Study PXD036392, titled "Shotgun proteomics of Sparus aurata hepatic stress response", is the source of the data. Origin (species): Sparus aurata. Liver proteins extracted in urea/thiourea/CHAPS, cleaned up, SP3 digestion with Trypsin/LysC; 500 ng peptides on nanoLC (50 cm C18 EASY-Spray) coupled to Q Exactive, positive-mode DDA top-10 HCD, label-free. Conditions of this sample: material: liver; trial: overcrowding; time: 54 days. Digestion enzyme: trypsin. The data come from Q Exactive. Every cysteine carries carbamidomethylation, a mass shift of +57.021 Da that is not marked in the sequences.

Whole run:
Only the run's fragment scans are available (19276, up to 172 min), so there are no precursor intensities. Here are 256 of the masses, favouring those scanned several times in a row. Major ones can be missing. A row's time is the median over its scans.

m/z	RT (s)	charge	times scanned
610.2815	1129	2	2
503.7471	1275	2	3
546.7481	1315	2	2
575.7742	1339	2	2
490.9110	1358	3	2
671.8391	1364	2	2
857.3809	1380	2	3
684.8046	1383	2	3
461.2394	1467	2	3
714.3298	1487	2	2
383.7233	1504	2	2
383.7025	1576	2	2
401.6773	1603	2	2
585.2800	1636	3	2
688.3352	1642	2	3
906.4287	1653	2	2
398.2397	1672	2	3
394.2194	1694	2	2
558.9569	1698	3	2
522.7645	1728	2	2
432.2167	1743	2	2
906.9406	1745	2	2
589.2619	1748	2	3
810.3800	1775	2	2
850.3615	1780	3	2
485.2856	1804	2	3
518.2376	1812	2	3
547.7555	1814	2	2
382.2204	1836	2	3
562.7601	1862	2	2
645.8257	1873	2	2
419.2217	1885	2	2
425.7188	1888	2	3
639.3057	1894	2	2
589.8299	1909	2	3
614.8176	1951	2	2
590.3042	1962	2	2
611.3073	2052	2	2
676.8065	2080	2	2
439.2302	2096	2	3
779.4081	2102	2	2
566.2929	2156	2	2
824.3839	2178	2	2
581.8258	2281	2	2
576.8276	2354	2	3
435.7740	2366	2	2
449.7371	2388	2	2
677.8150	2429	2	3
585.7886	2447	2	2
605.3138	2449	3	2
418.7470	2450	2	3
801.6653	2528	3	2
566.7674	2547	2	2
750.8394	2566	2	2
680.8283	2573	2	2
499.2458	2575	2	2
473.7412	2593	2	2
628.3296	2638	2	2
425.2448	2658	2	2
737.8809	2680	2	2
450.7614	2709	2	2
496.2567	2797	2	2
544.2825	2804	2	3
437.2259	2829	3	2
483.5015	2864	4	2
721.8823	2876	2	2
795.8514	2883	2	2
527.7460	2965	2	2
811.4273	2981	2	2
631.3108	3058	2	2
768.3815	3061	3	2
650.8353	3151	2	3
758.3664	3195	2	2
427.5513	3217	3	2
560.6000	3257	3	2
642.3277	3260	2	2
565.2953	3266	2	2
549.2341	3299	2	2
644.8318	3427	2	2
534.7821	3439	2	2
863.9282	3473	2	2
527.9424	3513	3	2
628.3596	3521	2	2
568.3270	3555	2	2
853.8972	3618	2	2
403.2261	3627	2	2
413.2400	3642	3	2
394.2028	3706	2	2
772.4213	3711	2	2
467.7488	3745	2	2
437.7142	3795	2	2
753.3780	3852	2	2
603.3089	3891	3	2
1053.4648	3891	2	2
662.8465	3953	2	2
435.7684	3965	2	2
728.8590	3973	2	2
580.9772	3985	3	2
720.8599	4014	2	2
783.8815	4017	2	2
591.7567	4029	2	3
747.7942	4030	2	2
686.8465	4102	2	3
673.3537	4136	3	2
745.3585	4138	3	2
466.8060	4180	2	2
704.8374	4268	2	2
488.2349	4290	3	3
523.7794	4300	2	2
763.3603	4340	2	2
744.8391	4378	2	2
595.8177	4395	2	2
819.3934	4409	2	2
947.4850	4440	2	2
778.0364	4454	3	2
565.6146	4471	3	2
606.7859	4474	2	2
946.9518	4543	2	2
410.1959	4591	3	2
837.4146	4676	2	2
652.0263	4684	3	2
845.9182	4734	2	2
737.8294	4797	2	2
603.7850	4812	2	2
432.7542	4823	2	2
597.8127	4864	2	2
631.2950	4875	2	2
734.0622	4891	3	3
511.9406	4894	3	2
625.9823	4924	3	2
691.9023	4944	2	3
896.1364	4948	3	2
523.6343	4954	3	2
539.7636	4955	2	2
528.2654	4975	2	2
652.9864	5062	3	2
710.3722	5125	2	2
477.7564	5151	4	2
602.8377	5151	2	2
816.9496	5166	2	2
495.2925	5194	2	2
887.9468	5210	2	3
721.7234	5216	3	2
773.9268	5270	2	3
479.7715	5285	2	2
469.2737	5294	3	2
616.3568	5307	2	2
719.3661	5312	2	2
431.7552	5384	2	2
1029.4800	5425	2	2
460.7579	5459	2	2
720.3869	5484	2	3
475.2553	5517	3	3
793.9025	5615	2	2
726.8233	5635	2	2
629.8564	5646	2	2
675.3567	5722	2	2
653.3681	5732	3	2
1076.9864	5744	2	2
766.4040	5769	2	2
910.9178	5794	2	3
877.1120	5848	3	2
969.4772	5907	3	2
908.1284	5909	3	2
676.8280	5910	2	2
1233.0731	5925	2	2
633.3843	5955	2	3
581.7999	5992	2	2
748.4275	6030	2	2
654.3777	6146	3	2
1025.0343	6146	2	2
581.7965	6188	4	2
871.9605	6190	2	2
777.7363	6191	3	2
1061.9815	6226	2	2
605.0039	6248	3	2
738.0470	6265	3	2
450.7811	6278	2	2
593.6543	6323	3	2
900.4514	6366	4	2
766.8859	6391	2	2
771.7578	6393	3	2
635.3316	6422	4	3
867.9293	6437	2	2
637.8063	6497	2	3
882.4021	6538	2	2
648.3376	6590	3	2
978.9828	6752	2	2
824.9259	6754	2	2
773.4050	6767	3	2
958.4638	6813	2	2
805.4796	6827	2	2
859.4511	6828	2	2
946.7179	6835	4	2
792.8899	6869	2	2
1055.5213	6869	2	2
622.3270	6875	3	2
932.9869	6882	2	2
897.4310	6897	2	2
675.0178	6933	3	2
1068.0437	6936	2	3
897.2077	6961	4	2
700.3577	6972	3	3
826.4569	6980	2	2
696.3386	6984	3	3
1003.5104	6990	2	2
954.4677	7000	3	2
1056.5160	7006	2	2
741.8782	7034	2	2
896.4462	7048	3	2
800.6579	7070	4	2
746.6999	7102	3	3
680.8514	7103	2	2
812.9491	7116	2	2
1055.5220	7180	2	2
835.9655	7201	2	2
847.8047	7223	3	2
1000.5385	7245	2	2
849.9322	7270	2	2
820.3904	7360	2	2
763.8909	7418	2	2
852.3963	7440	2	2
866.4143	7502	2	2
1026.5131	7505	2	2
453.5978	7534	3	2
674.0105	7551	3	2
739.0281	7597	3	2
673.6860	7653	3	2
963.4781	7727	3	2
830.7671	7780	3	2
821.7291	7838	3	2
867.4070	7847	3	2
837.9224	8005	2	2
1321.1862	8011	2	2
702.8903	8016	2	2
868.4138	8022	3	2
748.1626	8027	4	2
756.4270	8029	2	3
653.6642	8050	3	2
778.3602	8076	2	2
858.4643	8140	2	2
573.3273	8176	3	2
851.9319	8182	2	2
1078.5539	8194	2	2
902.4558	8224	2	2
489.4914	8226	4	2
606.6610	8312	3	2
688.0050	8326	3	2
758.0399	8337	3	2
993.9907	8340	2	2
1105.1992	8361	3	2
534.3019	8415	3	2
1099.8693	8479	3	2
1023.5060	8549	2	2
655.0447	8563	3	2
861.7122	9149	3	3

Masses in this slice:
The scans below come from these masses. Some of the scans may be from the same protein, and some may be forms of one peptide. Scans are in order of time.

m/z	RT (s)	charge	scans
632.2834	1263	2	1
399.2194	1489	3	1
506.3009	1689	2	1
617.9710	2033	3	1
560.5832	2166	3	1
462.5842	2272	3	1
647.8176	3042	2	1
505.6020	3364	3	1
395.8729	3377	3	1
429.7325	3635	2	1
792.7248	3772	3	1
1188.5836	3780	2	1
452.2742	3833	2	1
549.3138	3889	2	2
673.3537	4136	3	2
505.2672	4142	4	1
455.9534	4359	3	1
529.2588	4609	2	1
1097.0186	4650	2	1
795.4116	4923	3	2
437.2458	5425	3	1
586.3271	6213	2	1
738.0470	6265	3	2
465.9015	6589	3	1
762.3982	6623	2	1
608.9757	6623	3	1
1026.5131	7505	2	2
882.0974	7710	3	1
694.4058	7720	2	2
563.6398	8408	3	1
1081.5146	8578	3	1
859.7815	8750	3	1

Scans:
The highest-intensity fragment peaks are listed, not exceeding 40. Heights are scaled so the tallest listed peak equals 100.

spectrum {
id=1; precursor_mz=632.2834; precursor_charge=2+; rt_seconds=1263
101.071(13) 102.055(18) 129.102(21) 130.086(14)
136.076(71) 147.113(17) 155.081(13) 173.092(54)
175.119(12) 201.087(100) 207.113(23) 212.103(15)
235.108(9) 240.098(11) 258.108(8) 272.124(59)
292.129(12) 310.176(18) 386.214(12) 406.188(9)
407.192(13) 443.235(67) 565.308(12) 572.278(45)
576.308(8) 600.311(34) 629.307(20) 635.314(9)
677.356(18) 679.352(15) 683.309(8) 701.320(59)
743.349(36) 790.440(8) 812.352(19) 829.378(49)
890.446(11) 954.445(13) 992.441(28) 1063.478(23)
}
Marked peaks:
| m/z | ion |
|---|---|
| 175.119 | y(1) |
| 386.214 | y(3) |
| 443.235 | y(4) |
| 572.278 | y(5) |
| 701.320 | y(6) |
| 829.378 | y(7) |
| 992.441 | y(8) |
| 1063.478 | y(9) |
| 201.087 | b(2) |
| 272.124 | b(3) |
| 683.309 | y(6)-H2O |
| 812.352 | y(7)-NH3 |
| 406.188 | y(7)-H2O^2 |
| 173.092 | a(2) |
| 155.081 | internal GP |
| 207.113 | internal AY-CO |
| 212.103 | internal PN |
| 235.108 | internal AY |
| 240.098 | internal QE-H2O |
| 258.108 | internal QE |
| 292.129 | internal YQ |
| 101.071 | Imm-Q |
| 102.055 | Imm-E |
| 136.076 | Imm-Y |
First choice: AEAYQEEGPNR (very high, 99%)
Likely also present: RPM[Oxidation]IDNPNYK [z=2] - y(1) 147.113, y(2) 310.176, b(5) 629.307, y(5) 635.314, b(6) 743.349, b(8) 954.445

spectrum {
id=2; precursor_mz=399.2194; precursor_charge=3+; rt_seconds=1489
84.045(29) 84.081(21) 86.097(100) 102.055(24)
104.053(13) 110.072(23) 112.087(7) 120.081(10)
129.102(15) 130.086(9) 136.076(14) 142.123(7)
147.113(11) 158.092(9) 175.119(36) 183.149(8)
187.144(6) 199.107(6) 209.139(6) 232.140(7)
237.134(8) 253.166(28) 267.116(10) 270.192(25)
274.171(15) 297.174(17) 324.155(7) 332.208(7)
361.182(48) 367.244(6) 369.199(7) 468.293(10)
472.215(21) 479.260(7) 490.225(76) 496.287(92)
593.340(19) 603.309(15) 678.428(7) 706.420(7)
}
Marked peaks:
| m/z | ion |
|---|---|
| 175.119 | y(1) |
| 361.182 | y(3) |
| 490.225 | y(4) |
| 603.309 | y(5) |
| 270.192 | b(2) |
| 367.244 | b(3) |
| 496.287 | b(4) |
| 593.340 | b(5) |
| 297.174 | b(5)^2 |
| 706.420 | b(6) |
| 158.092 | y(1)-NH3 |
| 472.215 | y(4)-H2O |
| 253.166 | b(2)-NH3 |
| 479.260 | b(4)-NH3 |
| 468.293 | a(4) |
| 678.428 | a(6) |
| 324.155 | internal PEP |
| 84.045 | Imm-E-H2O |
| 86.097 | Imm-L/I |
| 102.055 | Imm-E |
| 112.087 | Imm-R-NH3 |
First choice: IRPEPLEGER (very high, 99%)

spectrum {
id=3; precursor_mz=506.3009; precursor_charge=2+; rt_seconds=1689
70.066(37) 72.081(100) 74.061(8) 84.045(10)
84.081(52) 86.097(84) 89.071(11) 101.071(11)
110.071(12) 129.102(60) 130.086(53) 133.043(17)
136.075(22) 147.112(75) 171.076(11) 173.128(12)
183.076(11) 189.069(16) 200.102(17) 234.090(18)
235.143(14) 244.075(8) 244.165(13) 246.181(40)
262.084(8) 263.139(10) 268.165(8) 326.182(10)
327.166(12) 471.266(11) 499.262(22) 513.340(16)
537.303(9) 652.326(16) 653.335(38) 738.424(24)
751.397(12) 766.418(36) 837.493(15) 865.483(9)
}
Marked peaks:
| m/z | ion |
|---|---|
| 147.112 | y(1) |
| 246.181 | y(2) |
| 513.340 | y(5) |
| 499.262 | b(5) |
| 653.335 | b(7) |
| 766.418 | b(8) |
| 865.483 | b(9) |
| 129.102 | y(1)-H2O |
| 130.086 | y(1)-NH3 |
| 471.266 | a(5) |
| 738.424 | a(8) |
| 837.493 | a(9) |
| 268.165 | internal AVP |
| 70.066 | Imm-P |
| 72.081 | Imm-V |
| 84.081 | Imm-K-NH3 |
| 86.097 | Imm-L/I |
First choice: GRDAVPGLVK (high, 90%)

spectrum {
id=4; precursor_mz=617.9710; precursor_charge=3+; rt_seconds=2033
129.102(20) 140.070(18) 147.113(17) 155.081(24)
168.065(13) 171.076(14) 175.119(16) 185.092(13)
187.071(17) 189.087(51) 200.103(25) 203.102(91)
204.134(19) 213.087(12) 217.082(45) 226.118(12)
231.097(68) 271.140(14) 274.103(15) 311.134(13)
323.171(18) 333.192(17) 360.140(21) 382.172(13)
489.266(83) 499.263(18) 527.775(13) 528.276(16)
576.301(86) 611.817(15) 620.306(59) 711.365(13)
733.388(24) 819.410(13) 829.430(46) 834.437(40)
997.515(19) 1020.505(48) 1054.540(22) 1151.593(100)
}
Marked peaks:
| m/z | ion |
|---|---|
| 147.113 | y(1) |
| 333.192 | y(2) |
| 829.430 | y(7) |
| 997.515 | y(9) |
| 499.263 | y(9)^2 |
| 1054.540 | y(10) |
| 527.775 | y(10)^2 |
| 1151.593 | y(11) |
| 576.301 | y(11)^2 |
| 611.817 | y(12)^2 |
| 711.365 | y(15)^2 |
| 231.097 | b(2) |
| 360.140 | b(3) |
| 129.102 | y(1)-H2O |
| 213.087 | b(2)-H2O |
| 203.102 | a(2) |
| 155.081 | internal PG |
| 187.071 | internal GE |
| 200.103 | internal AGA |
| 226.118 | internal APG |
| 271.140 | internal AGAA |
| 323.171 | internal APGP |
| 528.276 | y(10)^2 13C |
First choice: TEEAGAAAPGPAPGRGEWK (very high, 99%)
Likely also present: SEGETIMPSTGK [z=2] - y(2) 204.134, b(2) 217.082, b(3) 274.103, y(5) 489.266, y(6) 620.306, y(7) 733.388, y(8) 834.437, y(10) 1020.505

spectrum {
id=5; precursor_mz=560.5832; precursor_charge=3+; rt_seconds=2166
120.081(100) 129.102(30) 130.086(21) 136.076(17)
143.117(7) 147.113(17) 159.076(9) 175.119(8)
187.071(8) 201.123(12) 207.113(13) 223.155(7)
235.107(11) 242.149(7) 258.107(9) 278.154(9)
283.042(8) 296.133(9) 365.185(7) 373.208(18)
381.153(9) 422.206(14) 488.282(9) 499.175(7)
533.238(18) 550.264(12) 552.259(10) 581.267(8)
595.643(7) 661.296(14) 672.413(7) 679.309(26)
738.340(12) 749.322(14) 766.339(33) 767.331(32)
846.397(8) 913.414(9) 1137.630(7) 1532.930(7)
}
Marked peaks:
| m/z | ion |
|---|---|
| 147.113 | y(1) |
| 278.154 | y(2) |
| 365.185 | y(3) |
| 422.206 | y(4) |
| 550.264 | y(5) |
| 679.309 | y(6) |
| 766.339 | y(7) |
| 913.414 | y(8) |
| 187.071 | b(2) |
| 381.153 | b(4) |
| 581.267 | b(6) |
| 767.331 | b(8) |
| 129.102 | y(1)-H2O |
| 130.086 | y(1)-NH3 |
| 533.238 | y(5)-NH3 |
| 661.296 | y(6)-H2O |
| 749.322 | b(8)-H2O |
| 159.076 | a(2) |
| 201.123 | internal TV |
| 207.113 | internal FS-CO |
| 235.107 | internal FS |
| 258.107 | internal EQ |
| 296.133 | internal GHT |
| 120.081 | Imm-F |
First choice: GEGHTVADFSEQGSMK (very high, 99%)

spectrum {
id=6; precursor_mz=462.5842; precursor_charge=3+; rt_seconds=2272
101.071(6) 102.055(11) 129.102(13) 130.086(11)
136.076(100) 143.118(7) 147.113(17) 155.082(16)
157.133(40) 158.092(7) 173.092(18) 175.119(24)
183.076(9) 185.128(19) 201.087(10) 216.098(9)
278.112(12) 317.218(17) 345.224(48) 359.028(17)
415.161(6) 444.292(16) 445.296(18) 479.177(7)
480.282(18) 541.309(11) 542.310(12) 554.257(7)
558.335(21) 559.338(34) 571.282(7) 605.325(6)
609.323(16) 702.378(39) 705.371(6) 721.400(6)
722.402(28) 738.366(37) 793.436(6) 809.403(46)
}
Marked peaks:
| m/z | ion |
|---|---|
| 147.113 | y(1) |
| 605.325 | y(7) |
| 702.378 | y(8) |
| 216.098 | b(3) |
| 571.282 | b(6) |
| 129.102 | y(1)-H2O |
| 130.086 | y(1)-NH3 |
| 554.257 | b(6)-NH3 |
| 101.071 | a(2) |
First choice: GASQNIIPASTGAAK (high, 90%)

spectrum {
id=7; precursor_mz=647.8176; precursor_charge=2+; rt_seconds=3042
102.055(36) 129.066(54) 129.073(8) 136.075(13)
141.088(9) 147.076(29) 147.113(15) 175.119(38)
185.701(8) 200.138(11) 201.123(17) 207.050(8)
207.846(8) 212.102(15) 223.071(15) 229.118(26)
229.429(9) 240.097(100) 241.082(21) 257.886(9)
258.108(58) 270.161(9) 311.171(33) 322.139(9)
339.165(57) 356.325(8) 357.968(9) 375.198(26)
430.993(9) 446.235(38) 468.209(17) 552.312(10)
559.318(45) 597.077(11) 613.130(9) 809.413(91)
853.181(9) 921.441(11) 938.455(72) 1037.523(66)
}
Marked peaks:
| m/z | ion |
|---|---|
| 175.119 | y(1) |
| 375.198 | y(3) |
| 446.235 | y(4) |
| 559.318 | y(5) |
| 809.413 | y(7) |
| 938.455 | y(8) |
| 1037.523 | y(9) |
| 258.108 | b(2) |
| 240.097 | b(2)-H2O |
| 241.082 | b(2)-NH3 |
| 339.165 | b(3)-H2O |
| 468.209 | b(4)-H2O |
| 102.055 | a(1) |
| 201.123 | internal SL |
| 229.118 | internal VE |
| 136.075 | Imm-Y |
First choice: EQVEYSLAAER (very high, 99%)

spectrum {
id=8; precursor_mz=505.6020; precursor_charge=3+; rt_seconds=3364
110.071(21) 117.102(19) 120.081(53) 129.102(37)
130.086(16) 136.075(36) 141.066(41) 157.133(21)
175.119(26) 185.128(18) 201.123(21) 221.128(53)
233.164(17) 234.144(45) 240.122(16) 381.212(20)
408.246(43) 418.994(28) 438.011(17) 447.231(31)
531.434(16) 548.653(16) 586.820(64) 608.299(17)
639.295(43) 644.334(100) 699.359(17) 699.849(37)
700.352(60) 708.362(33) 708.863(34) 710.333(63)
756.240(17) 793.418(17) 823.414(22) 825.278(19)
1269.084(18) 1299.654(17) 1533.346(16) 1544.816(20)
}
Marked peaks:
| m/z | ion |
|---|---|
| 175.119 | y(1) |
| 447.231 | y(4) |
| 408.246 | y(7)^2 |
| 586.820 | y(10)^2 |
| 644.334 | y(11)^2 |
| 708.362 | y(12)^2 |
| 699.359 | y(12)-H2O^2 |
| 699.849 | y(12)-NH3^2 |
| 700.352 | y(12)-NH3^2 13C |
| 708.863 | y(12)^2 13C |
First choice: VQDEIDRVIGQSR (very high, 99%)
Likely also present: ADLAEEFSK [z=2] - y(2) 234.144, y(3) 381.212, y(5) 639.295, y(6) 710.333, y(7) 823.414

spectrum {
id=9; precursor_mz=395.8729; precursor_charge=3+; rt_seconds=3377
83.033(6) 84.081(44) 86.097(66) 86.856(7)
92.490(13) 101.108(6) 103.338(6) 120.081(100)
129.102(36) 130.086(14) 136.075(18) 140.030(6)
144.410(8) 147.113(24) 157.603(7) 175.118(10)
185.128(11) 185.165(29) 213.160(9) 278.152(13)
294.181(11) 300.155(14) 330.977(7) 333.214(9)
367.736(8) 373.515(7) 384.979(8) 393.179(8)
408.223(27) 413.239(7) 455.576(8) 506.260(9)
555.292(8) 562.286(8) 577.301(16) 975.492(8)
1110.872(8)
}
Marked peaks:
| m/z | ion |
|---|---|
| 147.113 | y(1) |
| 294.181 | y(2) |
| 408.223 | y(4) |
| 555.292 | y(5) |
| 278.152 | y(5)^2 |
| 129.102 | y(1)-H2O |
| 130.086 | y(1)-NH3 |
| 101.108 | a(1) |
| 84.081 | Imm-K-NH3 |
| 120.081 | Imm-F |
First choice: KWTGSAFGGFK (high, 90%)

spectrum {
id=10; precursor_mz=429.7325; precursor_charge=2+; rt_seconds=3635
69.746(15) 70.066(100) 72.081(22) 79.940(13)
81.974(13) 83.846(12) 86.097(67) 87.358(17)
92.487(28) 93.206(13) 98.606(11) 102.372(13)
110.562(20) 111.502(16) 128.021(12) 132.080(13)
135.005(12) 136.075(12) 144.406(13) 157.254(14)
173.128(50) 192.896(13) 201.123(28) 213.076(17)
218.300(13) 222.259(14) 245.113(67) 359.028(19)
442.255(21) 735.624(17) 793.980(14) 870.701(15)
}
Marked peaks:
| m/z | ion |
|---|---|
| 245.113 | y(2) |
| 201.123 | b(2) |
| 173.128 | a(2) |
| 70.066 | Imm-P |
| 72.081 | Imm-V |
| 86.097 | Imm-L/I |
First choice: TVLNVSPE (high, 90%)

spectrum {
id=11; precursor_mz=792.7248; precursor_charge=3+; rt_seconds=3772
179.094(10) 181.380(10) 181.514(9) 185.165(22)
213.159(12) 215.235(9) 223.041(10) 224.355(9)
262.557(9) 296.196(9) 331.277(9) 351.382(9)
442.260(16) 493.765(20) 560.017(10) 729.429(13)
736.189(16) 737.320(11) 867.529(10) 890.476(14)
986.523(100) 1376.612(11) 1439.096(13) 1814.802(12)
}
Marked peaks:
| m/z | ion |
|---|---|
| 986.523 | y(9) |
| 493.765 | y(9)^2 |
| 213.159 | b(2) |
| 296.196 | b(3)-H2O |
| 185.165 | a(2) |
First choice: VITETDNSDSSQLPSSNLNQVK (low, 60%); anything else (low, 40%)

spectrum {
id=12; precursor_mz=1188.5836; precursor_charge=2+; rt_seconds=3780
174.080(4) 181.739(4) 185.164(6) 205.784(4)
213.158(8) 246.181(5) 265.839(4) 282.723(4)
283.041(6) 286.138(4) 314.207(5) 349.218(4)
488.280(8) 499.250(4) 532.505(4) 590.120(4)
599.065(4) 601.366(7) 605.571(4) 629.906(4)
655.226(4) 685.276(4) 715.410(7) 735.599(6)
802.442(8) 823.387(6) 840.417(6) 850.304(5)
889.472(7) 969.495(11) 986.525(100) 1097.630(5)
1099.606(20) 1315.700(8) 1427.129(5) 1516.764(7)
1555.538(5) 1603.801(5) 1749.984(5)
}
Marked peaks:
| m/z | ion |
|---|---|
| 246.181 | y(2) |
| 488.280 | y(4) |
| 601.366 | y(5) |
| 715.410 | y(6) |
| 802.442 | y(7) |
| 889.472 | y(8) |
| 986.525 | y(9) |
| 1099.606 | y(10) |
| 1516.764 | y(14) |
| 1603.801 | y(15) |
| 213.158 | b(2) |
| 314.207 | b(3) |
| 969.495 | y(9)-NH3 |
| 185.164 | a(2) |
| 499.250 | internal PSSNL |
First choice: VITETDNSDSSQLPSSNLNQVK (very high, 99%)

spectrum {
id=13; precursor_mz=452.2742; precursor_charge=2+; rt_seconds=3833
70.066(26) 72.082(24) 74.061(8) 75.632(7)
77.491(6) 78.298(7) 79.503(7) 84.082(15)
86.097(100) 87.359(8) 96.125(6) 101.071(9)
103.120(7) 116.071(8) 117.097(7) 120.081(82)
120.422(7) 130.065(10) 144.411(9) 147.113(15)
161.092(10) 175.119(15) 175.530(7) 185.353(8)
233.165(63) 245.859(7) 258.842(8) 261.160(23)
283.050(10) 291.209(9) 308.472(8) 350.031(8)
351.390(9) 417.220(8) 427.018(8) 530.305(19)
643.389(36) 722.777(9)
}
Marked peaks:
| m/z | ion |
|---|---|
| 175.119 | y(1) |
| 417.220 | y(3) |
| 530.305 | y(4) |
| 643.389 | y(5) |
| 261.160 | b(2) |
| 233.165 | a(2) |
| 86.097 | Imm-L/I |
| 101.071 | Imm-Q |
| 120.081 | Imm-F |
First choice: FILIQNR (low, 55%); anything else (low, 45%)

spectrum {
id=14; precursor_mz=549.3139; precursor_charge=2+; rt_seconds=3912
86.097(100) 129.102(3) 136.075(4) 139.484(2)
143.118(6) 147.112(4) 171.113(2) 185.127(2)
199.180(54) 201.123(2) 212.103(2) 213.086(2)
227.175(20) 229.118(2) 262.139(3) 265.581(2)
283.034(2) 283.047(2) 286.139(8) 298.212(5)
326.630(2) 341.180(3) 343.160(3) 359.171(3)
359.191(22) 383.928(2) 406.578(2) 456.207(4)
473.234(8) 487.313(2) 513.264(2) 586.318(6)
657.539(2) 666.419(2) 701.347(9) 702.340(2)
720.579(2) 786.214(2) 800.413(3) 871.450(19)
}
Marked peaks:
| m/z | ion |
|---|---|
| 147.112 | y(1) |
| 262.139 | y(2) |
| 359.191 | y(3) |
| 473.234 | y(4) |
| 586.318 | y(5) |
| 701.347 | y(6) |
| 800.413 | y(7) |
| 871.450 | y(8) |
| 227.175 | b(2) |
| 298.212 | b(3) |
| 129.102 | y(1)-H2O |
| 341.180 | y(3)-H2O |
| 456.207 | y(4)-NH3 |
| 199.180 | a(2) |
| 143.118 | internal AV-CO |
| 171.113 | internal AV |
| 185.127 | internal IA |
| 201.123 | internal DI-CO |
| 212.103 | internal NP |
| 213.086 | internal PD |
| 229.118 | internal DI |
| 286.139 | internal AVD |
| 343.160 | internal DIN |
| 86.097 | Imm-L/I |
First choice: IIAVDINPDK (very high, 99%)

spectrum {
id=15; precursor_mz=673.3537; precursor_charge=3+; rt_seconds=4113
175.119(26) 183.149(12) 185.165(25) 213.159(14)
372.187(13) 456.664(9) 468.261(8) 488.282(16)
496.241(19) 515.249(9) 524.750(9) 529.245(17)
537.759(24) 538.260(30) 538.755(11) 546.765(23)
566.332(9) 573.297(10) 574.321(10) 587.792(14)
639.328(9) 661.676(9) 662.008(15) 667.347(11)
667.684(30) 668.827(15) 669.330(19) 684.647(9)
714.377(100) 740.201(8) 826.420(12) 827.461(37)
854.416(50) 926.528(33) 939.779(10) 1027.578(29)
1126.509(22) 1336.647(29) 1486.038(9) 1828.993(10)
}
Marked peaks:
| m/z | ion |
|---|---|
| 175.119 | y(1) |
| 488.282 | y(4) |
| 714.377 | y(6) |
| 827.461 | y(7) |
| 926.528 | y(8) |
| 1027.578 | y(9) |
| 639.328 | b(5) |
| 854.416 | b(7) |
| 496.241 | b(8)^2 |
| 546.765 | b(9)^2 |
| 537.759 | b(9)-H2O^2 |
| 826.420 | a(7) |
| 667.347 | precursor-H2O^3 |
| 185.165 | internal VL-CO |
| 213.159 | internal VL |
| 538.260 | b(9)-H2O^2 13C |
First choice: RTFAYTNHTVLPEALER (very high, 99%)

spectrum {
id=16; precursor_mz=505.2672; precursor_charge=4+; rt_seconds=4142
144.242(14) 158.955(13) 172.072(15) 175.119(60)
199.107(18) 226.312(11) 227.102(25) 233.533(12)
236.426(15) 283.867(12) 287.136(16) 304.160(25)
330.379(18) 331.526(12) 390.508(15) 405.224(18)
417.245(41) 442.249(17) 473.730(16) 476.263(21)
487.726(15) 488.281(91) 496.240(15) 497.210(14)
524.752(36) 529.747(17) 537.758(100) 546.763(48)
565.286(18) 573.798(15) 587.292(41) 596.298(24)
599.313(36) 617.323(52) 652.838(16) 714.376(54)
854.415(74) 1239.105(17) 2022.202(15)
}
Same neutral mass as scan 15, in a different charge state and at about the same time. The peaks in common include that scan's b(7), b(8)^2, b(9)^2, y(1), y(4) and y(6).
Marked peaks:
| m/z | ion |
|---|---|
| 175.119 | y(1) |
| 304.160 | y(2) |
| 417.245 | y(3) |
| 488.281 | y(4) |
| 617.323 | y(5) |
| 714.376 | y(6) |
| 405.224 | b(3) |
| 476.263 | b(4) |
| 854.415 | b(7) |
| 496.240 | b(8)^2 |
| 546.763 | b(9)^2 |
| 596.298 | b(10)^2 |
| 652.838 | b(11)^2 |
| 287.136 | y(2)-NH3 |
| 599.313 | y(5)-H2O |
| 487.726 | b(8)-NH3^2 |
| 537.758 | b(9)-H2O^2 |
| 587.292 | b(10)-H2O^2 |
| 199.107 | internal PE-CO |
| 227.102 | internal PE |
First choice: RTFAYTNHTVLPEALER (very high, 99%)

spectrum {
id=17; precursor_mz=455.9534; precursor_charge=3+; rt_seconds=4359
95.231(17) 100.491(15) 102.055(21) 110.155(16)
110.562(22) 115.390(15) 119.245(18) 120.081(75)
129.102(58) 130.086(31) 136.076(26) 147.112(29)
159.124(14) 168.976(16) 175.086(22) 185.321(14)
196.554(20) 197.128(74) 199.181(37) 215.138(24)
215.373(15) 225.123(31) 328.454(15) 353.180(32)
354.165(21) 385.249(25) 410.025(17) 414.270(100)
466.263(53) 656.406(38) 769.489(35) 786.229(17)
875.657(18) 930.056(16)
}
Marked peaks:
| m/z | ion |
|---|---|
| 147.112 | y(1) |
| 414.270 | y(4) |
| 656.406 | y(6) |
| 769.489 | y(7) |
| 385.249 | y(7)^2 |
| 129.102 | y(1)-H2O |
| 130.086 | y(1)-NH3 |
| 225.123 | b(2)-NH3 |
| 353.180 | b(3)-H2O |
| 354.165 | b(3)-NH3 |
| 466.263 | b(4)-H2O |
| 102.055 | Imm-E |
First choice: QLELILNKPGLK (low, 55%); QLELLLNKPGLK (very low, 30%)

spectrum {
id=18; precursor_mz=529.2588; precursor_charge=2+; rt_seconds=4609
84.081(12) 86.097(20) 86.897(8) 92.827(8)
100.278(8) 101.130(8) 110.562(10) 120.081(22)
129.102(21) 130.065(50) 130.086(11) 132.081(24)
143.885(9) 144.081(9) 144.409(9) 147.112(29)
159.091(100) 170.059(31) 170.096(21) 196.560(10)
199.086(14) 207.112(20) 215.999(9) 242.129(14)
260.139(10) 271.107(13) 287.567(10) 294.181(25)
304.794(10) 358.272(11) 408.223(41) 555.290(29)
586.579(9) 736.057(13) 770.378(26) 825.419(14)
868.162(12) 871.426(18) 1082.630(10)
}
Compared with scan 9, the neutral mass is about 128.09 Da lighter. The peaks in common include scan 9's y(1), y(2), y(4) and y(5).
Marked peaks:
| m/z | ion |
|---|---|
| 147.112 | y(1) |
| 294.181 | y(2) |
| 408.223 | y(4) |
| 555.290 | y(5) |
| 770.378 | y(8) |
| 871.426 | y(9) |
| 129.102 | y(1)-H2O |
| 130.086 | y(1)-NH3 |
| 260.139 | a(2) |
| 84.081 | Imm-K-NH3 |
| 120.081 | Imm-F |
| 159.091 | Imm-W |
First choice: WTGSAFGGFK (very high, 99%)

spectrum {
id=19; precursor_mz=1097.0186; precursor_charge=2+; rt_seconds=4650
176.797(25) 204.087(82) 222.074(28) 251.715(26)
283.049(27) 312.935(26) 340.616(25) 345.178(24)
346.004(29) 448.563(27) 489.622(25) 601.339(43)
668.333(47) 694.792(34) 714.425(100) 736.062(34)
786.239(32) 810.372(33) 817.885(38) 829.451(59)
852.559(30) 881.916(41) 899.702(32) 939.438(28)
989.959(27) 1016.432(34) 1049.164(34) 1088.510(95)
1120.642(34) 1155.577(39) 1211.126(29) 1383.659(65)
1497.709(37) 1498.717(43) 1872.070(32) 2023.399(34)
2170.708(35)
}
Marked peaks:
| m/z | ion |
|---|---|
| 601.339 | y(5) |
| 714.425 | y(6) |
| 829.451 | y(7) |
| 1155.577 | y(9) |
| 1383.659 | y(11) |
| 1497.709 | y(12) |
| 817.885 | y(13)^2 |
| 881.916 | y(15)^2 |
| 989.959 | y(17)^2 |
| 810.372 | b(8) |
| 1088.510 | precursor-NH3^2 |
| 1498.717 | y(12) 13C |
First choice: LTTDAGHNNNYYDLAQNLR (very high, 99%)

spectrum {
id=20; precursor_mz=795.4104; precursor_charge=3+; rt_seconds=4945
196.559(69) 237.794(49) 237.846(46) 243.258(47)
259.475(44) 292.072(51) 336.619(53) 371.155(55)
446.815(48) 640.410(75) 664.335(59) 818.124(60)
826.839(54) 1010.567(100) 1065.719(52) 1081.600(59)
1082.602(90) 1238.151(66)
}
Marked peaks:
| m/z | ion |
|---|---|
| 640.410 | b(6) |
| 1010.567 | b(10) |
| 1081.600 | b(11) |
| 371.155 | internal PSAD |
First choice: RVIISAPSADAPMFVM[Oxidation]GVNHQK (very low, 35%); RVIISAPSADAPM[Oxidation]FVMGVNHQK (very low, 25%); anything else (low, 40%)

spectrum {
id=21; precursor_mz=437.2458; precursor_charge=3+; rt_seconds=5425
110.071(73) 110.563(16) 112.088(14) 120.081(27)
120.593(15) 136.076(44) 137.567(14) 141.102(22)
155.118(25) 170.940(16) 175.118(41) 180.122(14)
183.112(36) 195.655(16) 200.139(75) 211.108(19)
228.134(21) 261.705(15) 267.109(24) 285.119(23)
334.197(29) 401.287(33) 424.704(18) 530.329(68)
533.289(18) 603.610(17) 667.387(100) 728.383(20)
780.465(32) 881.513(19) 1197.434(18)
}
Marked peaks:
| m/z | ion |
|---|---|
| 175.118 | y(1) |
| 401.287 | y(3) |
| 530.329 | y(4) |
| 667.387 | y(5) |
| 334.197 | y(5)^2 |
| 780.465 | y(6) |
| 881.513 | y(7) |
| 228.134 | b(2) |
| 533.289 | y(9)-NH3^2 |
| 211.108 | b(2)-NH3 |
| 200.139 | a(2) |
| 267.109 | internal HE |
| 110.071 | Imm-H |
| 112.088 | Imm-R-NH3 |
First choice: NLNSTLHELLR (very high, 99%)

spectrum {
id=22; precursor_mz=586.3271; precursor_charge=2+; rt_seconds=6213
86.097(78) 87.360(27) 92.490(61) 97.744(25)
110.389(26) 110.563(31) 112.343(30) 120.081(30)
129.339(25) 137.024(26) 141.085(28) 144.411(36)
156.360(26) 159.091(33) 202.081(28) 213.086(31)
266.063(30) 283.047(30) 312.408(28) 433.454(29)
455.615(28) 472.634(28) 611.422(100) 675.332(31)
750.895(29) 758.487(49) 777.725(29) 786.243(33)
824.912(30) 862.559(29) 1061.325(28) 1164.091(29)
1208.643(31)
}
Marked peaks:
| m/z | ion |
|---|---|
| 611.422 | y(5) |
| 758.487 | y(6) |
| 202.081 | b(2) |
| 86.097 | Imm-L/I |
| 120.081 | Imm-F |
First choice: SNPDFPILIR (high, 90%)

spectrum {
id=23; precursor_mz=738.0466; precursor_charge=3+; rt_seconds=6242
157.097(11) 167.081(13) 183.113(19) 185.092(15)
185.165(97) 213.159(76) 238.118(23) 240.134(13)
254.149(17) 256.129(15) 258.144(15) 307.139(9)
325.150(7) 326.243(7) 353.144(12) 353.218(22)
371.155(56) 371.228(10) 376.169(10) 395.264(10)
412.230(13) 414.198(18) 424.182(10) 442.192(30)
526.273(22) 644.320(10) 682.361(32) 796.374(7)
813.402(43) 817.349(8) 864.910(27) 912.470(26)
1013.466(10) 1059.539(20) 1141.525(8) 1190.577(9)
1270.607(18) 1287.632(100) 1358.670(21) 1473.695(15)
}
Marked peaks:
| m/z | ion |
|---|---|
| 412.230 | y(3) |
| 526.273 | y(4) |
| 682.361 | y(6) |
| 813.402 | y(7) |
| 912.470 | y(8) |
| 1059.539 | y(9) |
| 1190.577 | y(10) |
| 1287.632 | y(11) |
| 644.320 | y(11)^2 |
| 1358.670 | y(12) |
| 1473.695 | y(13) |
| 864.910 | y(16)^2 |
| 213.159 | b(2) |
| 326.243 | b(3) |
| 258.144 | y(2)-NH3 |
| 796.374 | y(7)-NH3 |
| 1270.607 | y(11)-NH3 |
| 395.264 | b(4)-H2O |
| 185.165 | a(2) |
| 157.097 | internal GV |
| 167.081 | internal PS-H2O |
| 185.092 | internal PS |
| 238.118 | internal SAP-H2O |
| 256.129 | internal SAP |
| 371.155 | internal PSAD |
| 376.169 | internal PMF |
| 442.192 | internal PSADA |
First choice: VIISAPSADAPMFVMGVNHQK (very high, 99%)

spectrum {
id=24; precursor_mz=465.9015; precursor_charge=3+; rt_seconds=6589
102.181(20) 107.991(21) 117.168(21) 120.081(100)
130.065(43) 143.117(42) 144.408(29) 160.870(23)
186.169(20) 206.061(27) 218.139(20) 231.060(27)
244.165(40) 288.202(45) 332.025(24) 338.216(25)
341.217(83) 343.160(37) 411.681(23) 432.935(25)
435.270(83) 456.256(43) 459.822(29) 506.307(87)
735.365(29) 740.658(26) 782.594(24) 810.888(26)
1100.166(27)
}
Marked peaks:
| m/z | ion |
|---|---|
| 288.202 | y(2) |
| 435.270 | y(3) |
| 218.139 | y(3)^2 |
| 506.307 | y(4) |
| 343.160 | b(3) |
| 120.081 | Imm-F |
First choice: LNDFVDDAAFIR (high, 90%)

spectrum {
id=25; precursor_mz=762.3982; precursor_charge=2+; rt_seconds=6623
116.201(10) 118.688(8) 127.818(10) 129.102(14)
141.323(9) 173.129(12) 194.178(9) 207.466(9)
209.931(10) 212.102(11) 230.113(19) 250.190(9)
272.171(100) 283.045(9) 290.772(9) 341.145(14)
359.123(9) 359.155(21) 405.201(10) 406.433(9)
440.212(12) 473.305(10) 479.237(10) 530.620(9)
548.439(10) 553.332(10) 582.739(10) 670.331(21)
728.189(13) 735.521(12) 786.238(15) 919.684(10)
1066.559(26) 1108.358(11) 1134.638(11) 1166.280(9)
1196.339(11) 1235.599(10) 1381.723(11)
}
Marked peaks:
| m/z | ion |
|---|---|
| 272.171 | y(2) |
| 670.331 | y(5) |
| 1066.559 | y(9) |
| 230.113 | b(2) |
| 359.155 | b(3) |
| 212.102 | b(2)-H2O |
| 341.145 | b(3)-H2O |
| 440.212 | b(4)-H2O |
| 1235.599 | b(11)-NH3 |
First choice: QTEVPLSVPWDPR (high, 90%)

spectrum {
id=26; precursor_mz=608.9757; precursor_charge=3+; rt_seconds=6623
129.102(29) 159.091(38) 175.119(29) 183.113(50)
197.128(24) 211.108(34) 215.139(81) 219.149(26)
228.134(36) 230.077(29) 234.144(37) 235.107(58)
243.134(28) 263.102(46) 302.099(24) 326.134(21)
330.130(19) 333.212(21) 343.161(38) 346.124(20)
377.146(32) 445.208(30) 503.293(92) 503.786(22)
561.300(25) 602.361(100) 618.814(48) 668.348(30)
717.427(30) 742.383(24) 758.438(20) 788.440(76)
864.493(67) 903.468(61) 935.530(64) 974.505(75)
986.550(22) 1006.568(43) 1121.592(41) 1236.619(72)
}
Against scan 24, this peptide measures about 429.22 Da heavier. Shared peaks include that scan's b(3). Moved by the same mass: scan 24's y(2) to 717.427 (y(6) here), y(3) to 864.493 (y(7) here), y(4) to 935.530 (y(8) here).
Marked peaks:
| m/z | ion |
|---|---|
| 234.144 | y(2) |
| 333.212 | y(3) |
| 717.427 | y(6) |
| 864.493 | y(7) |
| 935.530 | y(8) |
| 1006.568 | y(9) |
| 503.786 | y(9)^2 |
| 1121.592 | y(10) |
| 561.300 | y(10)^2 |
| 1236.619 | y(11) |
| 618.814 | y(11)^2 |
| 668.348 | y(12)^2 |
| 228.134 | b(2) |
| 343.161 | b(3) |
| 129.102 | y(1)-H2O |
| 211.108 | b(2)-NH3 |
| 326.134 | b(3)-NH3 |
| 302.099 | internal DDA |
| 330.130 | internal VDD |
| 377.146 | internal NDF |
First choice: LNDFVDDAAFIRDVSK (very high, 99%)

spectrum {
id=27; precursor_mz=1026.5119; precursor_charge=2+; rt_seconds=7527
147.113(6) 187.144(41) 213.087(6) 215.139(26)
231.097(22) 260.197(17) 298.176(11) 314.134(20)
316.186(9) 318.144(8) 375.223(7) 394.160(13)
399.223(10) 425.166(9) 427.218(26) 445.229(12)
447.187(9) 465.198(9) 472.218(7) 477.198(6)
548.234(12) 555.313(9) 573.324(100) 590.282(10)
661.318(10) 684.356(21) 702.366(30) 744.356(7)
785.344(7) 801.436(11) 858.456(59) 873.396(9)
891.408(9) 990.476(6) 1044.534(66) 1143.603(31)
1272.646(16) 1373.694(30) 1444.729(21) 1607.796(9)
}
Marked peaks:
| m/z | ion |
|---|---|
| 147.113 | y(1) |
| 260.197 | y(2) |
| 375.223 | y(3) |
| 573.324 | y(5) |
| 702.366 | y(6) |
| 801.436 | y(7) |
| 858.456 | y(8) |
| 1044.534 | y(9) |
| 1143.603 | y(10) |
| 1272.646 | y(11) |
| 1373.694 | y(12) |
| 1444.729 | y(13) |
| 1607.796 | y(14) |
| 215.139 | b(2) |
| 316.186 | b(3) |
| 445.229 | b(4) |
| 555.313 | y(5)-H2O |
| 684.356 | y(6)-H2O |
| 298.176 | b(3)-H2O |
| 427.218 | b(4)-H2O |
| 590.282 | b(5)-H2O |
| 661.318 | b(6)-H2O |
| 891.408 | b(8)-H2O |
| 990.476 | b(9)-H2O |
| 187.144 | a(2) |
| 213.087 | internal TE-H2O |
| 231.097 | internal TE |
| 314.134 | internal PTD |
| 394.160 | internal TEY |
| 465.198 | internal TEYA |
| 472.218 | internal EVWG |
First choice: TITEYATEVWGVEPTDLK (very high, 99%)

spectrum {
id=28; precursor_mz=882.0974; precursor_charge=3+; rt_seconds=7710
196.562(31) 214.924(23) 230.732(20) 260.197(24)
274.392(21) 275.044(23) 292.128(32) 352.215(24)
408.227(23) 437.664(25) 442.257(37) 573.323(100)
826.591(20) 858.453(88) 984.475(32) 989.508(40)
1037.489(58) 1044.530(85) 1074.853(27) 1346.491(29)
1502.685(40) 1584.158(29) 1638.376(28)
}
Relative to scan 27, the neutral mass is about 592.26 Da heavier. Recurring here: scan 27's y(2), y(5), y(8) and y(9). Shifted by that mass: scan 27's b(4) to 1037.489 (b(9) here).
Marked peaks:
| m/z | ion |
|---|---|
| 260.197 | y(2) |
| 573.323 | y(5) |
| 858.453 | y(8) |
| 1044.530 | y(9) |
| 1037.489 | b(9) |
First choice: FSSDRTITEYATEVWGVEPTDLK (low, 60%); anything else (low, 40%)

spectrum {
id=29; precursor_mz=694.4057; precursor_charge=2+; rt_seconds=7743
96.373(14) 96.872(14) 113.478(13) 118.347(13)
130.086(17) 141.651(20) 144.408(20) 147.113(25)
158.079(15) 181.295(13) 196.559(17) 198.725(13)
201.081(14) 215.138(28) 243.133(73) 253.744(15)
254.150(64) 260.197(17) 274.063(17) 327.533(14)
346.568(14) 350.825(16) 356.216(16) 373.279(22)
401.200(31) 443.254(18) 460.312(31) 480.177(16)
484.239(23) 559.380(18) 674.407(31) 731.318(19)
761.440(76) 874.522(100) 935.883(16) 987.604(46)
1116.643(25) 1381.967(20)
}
Marked peaks:
| m/z | ion |
|---|---|
| 147.113 | y(1) |
| 260.197 | y(2) |
| 373.279 | y(3) |
| 460.312 | y(4) |
| 559.380 | y(5) |
| 674.407 | y(6) |
| 761.440 | y(7) |
| 874.522 | y(8) |
| 987.604 | y(9) |
| 1116.643 | y(10) |
| 401.200 | b(4) |
| 130.086 | y(1)-NH3 |
| 254.150 | b(3)-H2O |
| 215.138 | internal TI |
| 243.133 | internal IE |
| 356.216 | internal IEI |
First choice: GTIEILSDVSLIK (very high, 99%)

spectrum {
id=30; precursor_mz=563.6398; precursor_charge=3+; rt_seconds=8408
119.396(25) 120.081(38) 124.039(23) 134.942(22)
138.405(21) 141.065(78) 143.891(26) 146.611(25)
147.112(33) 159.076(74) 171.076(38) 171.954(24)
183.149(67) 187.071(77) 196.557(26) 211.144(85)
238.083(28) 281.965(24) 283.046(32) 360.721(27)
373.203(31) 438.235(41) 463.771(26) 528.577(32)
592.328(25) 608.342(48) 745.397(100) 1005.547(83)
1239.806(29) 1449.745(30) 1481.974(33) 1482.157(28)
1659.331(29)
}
Marked peaks:
| m/z | ion |
|---|---|
| 147.112 | y(1) |
| 438.235 | y(4) |
| 608.342 | y(6) |
| 745.397 | y(7) |
| 373.203 | y(7)^2 |
| 1005.547 | y(9) |
| 187.071 | b(2) |
| 159.076 | a(2) |
| 120.081 | Imm-F |
First choice: GESTPLVFLHGLFGSK (high, 90%)

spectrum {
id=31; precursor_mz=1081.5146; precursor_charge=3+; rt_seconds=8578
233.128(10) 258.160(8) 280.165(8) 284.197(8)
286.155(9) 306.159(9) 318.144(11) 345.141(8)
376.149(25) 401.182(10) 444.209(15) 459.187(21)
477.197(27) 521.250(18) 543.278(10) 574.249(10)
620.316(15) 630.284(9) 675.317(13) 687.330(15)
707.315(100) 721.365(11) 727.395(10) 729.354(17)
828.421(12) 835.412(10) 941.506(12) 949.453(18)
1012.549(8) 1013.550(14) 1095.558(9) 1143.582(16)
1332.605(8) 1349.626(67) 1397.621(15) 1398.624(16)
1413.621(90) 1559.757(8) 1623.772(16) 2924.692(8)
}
Marked peaks:
| m/z | ion |
|---|---|
| 306.159 | y(2) |
| 521.250 | y(4) |
| 620.316 | y(5) |
| 721.365 | y(6) |
| 835.412 | y(7) |
| 949.453 | y(8) |
| 1413.621 | y(12) |
| 707.315 | y(12)^2 |
| 1623.772 | y(14) |
| 286.155 | b(2) |
| 401.182 | b(3) |
| 630.284 | b(5) |
| 729.354 | b(6) |
| 828.421 | b(7) |
| 941.506 | b(8) |
| 1012.549 | b(9) |
| 1143.582 | b(10) |
| 1349.626 | y(12)-CH4SO |
| 675.317 | y(12)-CH4SO^2 |
| 1559.757 | y(14)-CH4SO |
| 258.160 | a(2) |
| 284.197 | internal VLA |
| 318.144 | internal PGY |
| 345.141 | internal DTQ |
| 376.149 | internal PYD |
| 444.209 | internal VDTQ |
| 477.197 | internal PYDT |
| 574.249 | internal PYDTP |
| 687.330 | internal PYDTPI |
First choice: WVDTQVVLAMPYDTPIPGYM[Oxidation]NNTVNTMR (very high, 98%)

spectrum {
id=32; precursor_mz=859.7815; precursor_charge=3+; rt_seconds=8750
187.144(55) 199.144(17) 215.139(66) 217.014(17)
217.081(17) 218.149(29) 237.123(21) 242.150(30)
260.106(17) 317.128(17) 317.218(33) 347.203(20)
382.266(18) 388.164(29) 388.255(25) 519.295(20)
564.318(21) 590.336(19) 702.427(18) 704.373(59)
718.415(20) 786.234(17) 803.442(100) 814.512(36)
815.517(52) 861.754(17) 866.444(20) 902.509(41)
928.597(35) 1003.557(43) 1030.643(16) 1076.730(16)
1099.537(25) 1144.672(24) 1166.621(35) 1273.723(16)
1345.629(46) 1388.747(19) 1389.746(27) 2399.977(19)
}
Marked peaks:
| m/z | ion |
|---|---|
| 218.149 | y(2) |
| 317.218 | y(3) |
| 388.255 | y(4) |
| 519.295 | y(5) |
| 590.336 | y(6) |
| 704.373 | y(7) |
| 803.442 | y(8) |
| 902.509 | y(9) |
| 1003.557 | y(10) |
| 1166.621 | y(11) |
| 215.139 | b(2) |
| 187.144 | a(2) |
| 199.144 | internal VV |
| 217.081 | internal SE |
| 242.150 | internal LQ |
| 317.128 | internal NAM |
| 388.164 | internal NAMA |
First choice: TLLQFVGTSTFSEYTVVNAMAVAK (very high, 99%)

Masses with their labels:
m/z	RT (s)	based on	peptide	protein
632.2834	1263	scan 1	AEAYQEEGPNR	ACOT11
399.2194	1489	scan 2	IRPEPLEGER	ACOT11
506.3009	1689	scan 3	GRDAVPGLVK	Alcohol dehydrogenase 1-like (A0A671WYC0)
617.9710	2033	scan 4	TEEAGAAAPGPAPGRGEWK	OCIAD2
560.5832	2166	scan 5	GEGHTVADFSEQGSMK	ALDH18A1
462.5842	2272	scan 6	GASQNIIPASTGAAK	GAPDH
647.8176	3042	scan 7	EQVEYSLAAER	ACOT11
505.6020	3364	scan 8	VQDEIDRVIGQSR	Cytochrome P450, family 2, subfamily P, polypeptide 6 (A0A671V956)
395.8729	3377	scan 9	KWTGSAFGGFK	Alcohol dehydrogenase 1-like (A0A671WYC0)
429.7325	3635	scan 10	TVLNVSPE	Alcohol dehydrogenase 1-like (A0A671WYC0)
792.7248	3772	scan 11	VITETDNSDSSQLPSSNLNQVK (uncertain)	PRKCA, if the peptide is right
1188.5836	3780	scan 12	VITETDNSDSSQLPSSNLNQVK	PRKCA
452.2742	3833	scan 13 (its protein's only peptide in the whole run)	FILIQNR (uncertain)	AP2S1, if the peptide is right (rests on one peptide)
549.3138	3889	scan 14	IIAVDINPDK	Alcohol dehydrogenase 1-like (A0A671WYC0)
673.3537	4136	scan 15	RTFAYTNHTVLPEALER	PYGL
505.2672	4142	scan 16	RTFAYTNHTVLPEALER	PYGL
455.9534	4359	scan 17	QLELILNKPGLK (I or L uncertain)	NADP-dependent oxidoreductase domain-containing protein (A0A671V8K8)
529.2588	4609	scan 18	WTGSAFGGFK	Alcohol dehydrogenase 1-like (A0A671WYC0)
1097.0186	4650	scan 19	LTTDAGHNNNYYDLAQNLR	fga
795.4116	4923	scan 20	RVIISAPSADAPMFVM[Oxidation]GVNHQK (only a guess)	GAPDH, if the peptide is right
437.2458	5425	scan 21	NLNSTLHELLR	ALDH18A1
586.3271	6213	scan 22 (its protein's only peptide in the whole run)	SNPDFPILIR	NDUFA2 (rests on one peptide)
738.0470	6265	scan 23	VIISAPSADAPMFVMGVNHQK	GAPDH
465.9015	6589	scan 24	LNDFVDDAAFIR	PYGL
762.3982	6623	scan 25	QTEVPLSVPWDPR	ACOT11
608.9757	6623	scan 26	LNDFVDDAAFIRDVSK	PYGL
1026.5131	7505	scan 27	TITEYATEVWGVEPTDLK	PYGL
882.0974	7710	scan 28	FSSDRTITEYATEVWGVEPTDLK (uncertain)	PYGL, if the peptide is right
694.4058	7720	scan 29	GTIEILSDVSLIK	RPLP0
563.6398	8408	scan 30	GESTPLVFLHGLFGSK	ABHD11
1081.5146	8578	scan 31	WVDTQVVLAMPYDTPIPGYM[Oxidation]NNTVNTMR	PYGL
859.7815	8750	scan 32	TLLQFVGTSTFSEYTVVNAMAVAK	Alcohol dehydrogenase 1-like (A0A671WYC0)

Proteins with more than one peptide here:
- Scans 1, 2, 7 and 25: 4 peptides of Acyl-coenzyme A thioesterase 11 (ACOT11, A0A671XTR2). These scans cover residues 162-172, 293-303, 327-336 and 359-371 of its 623 residues.
- Scans 3, 9, 10, 14, 18 and 32: 6 peptides of Alcohol dehydrogenase 1-like (LOC115566408, A0A671WYC0). These scans cover residues 169-192, 252-261, 345-365 and 402-409 of its 409 residues.
- Scans 5 and 21: 2 peptides of Delta-1-pyrroline-5-carboxylate synthase (ALDH18A1, A0A671WVP4). These scans cover residues 183-193 and 749-764 of its 778 residues.
- Scans 6 and 23: 2 peptides of Glyceraldehyde-3-phosphate dehydrogenase (GAPDH, A0A671WIK2). These scans cover residues 117-137 and 199-213 of its 333 residues. Scan 20 may belong here too.
- Scans 15, 16, 24, 26, 27 and 31: 5 peptides of Alpha-1,4 glucan phosphorylase (PYGL, A0A671WEA0). These scans cover residues 216-243, 369-385, 520-535 and 815-832 of its 853 residues. Scan 28 may belong here too.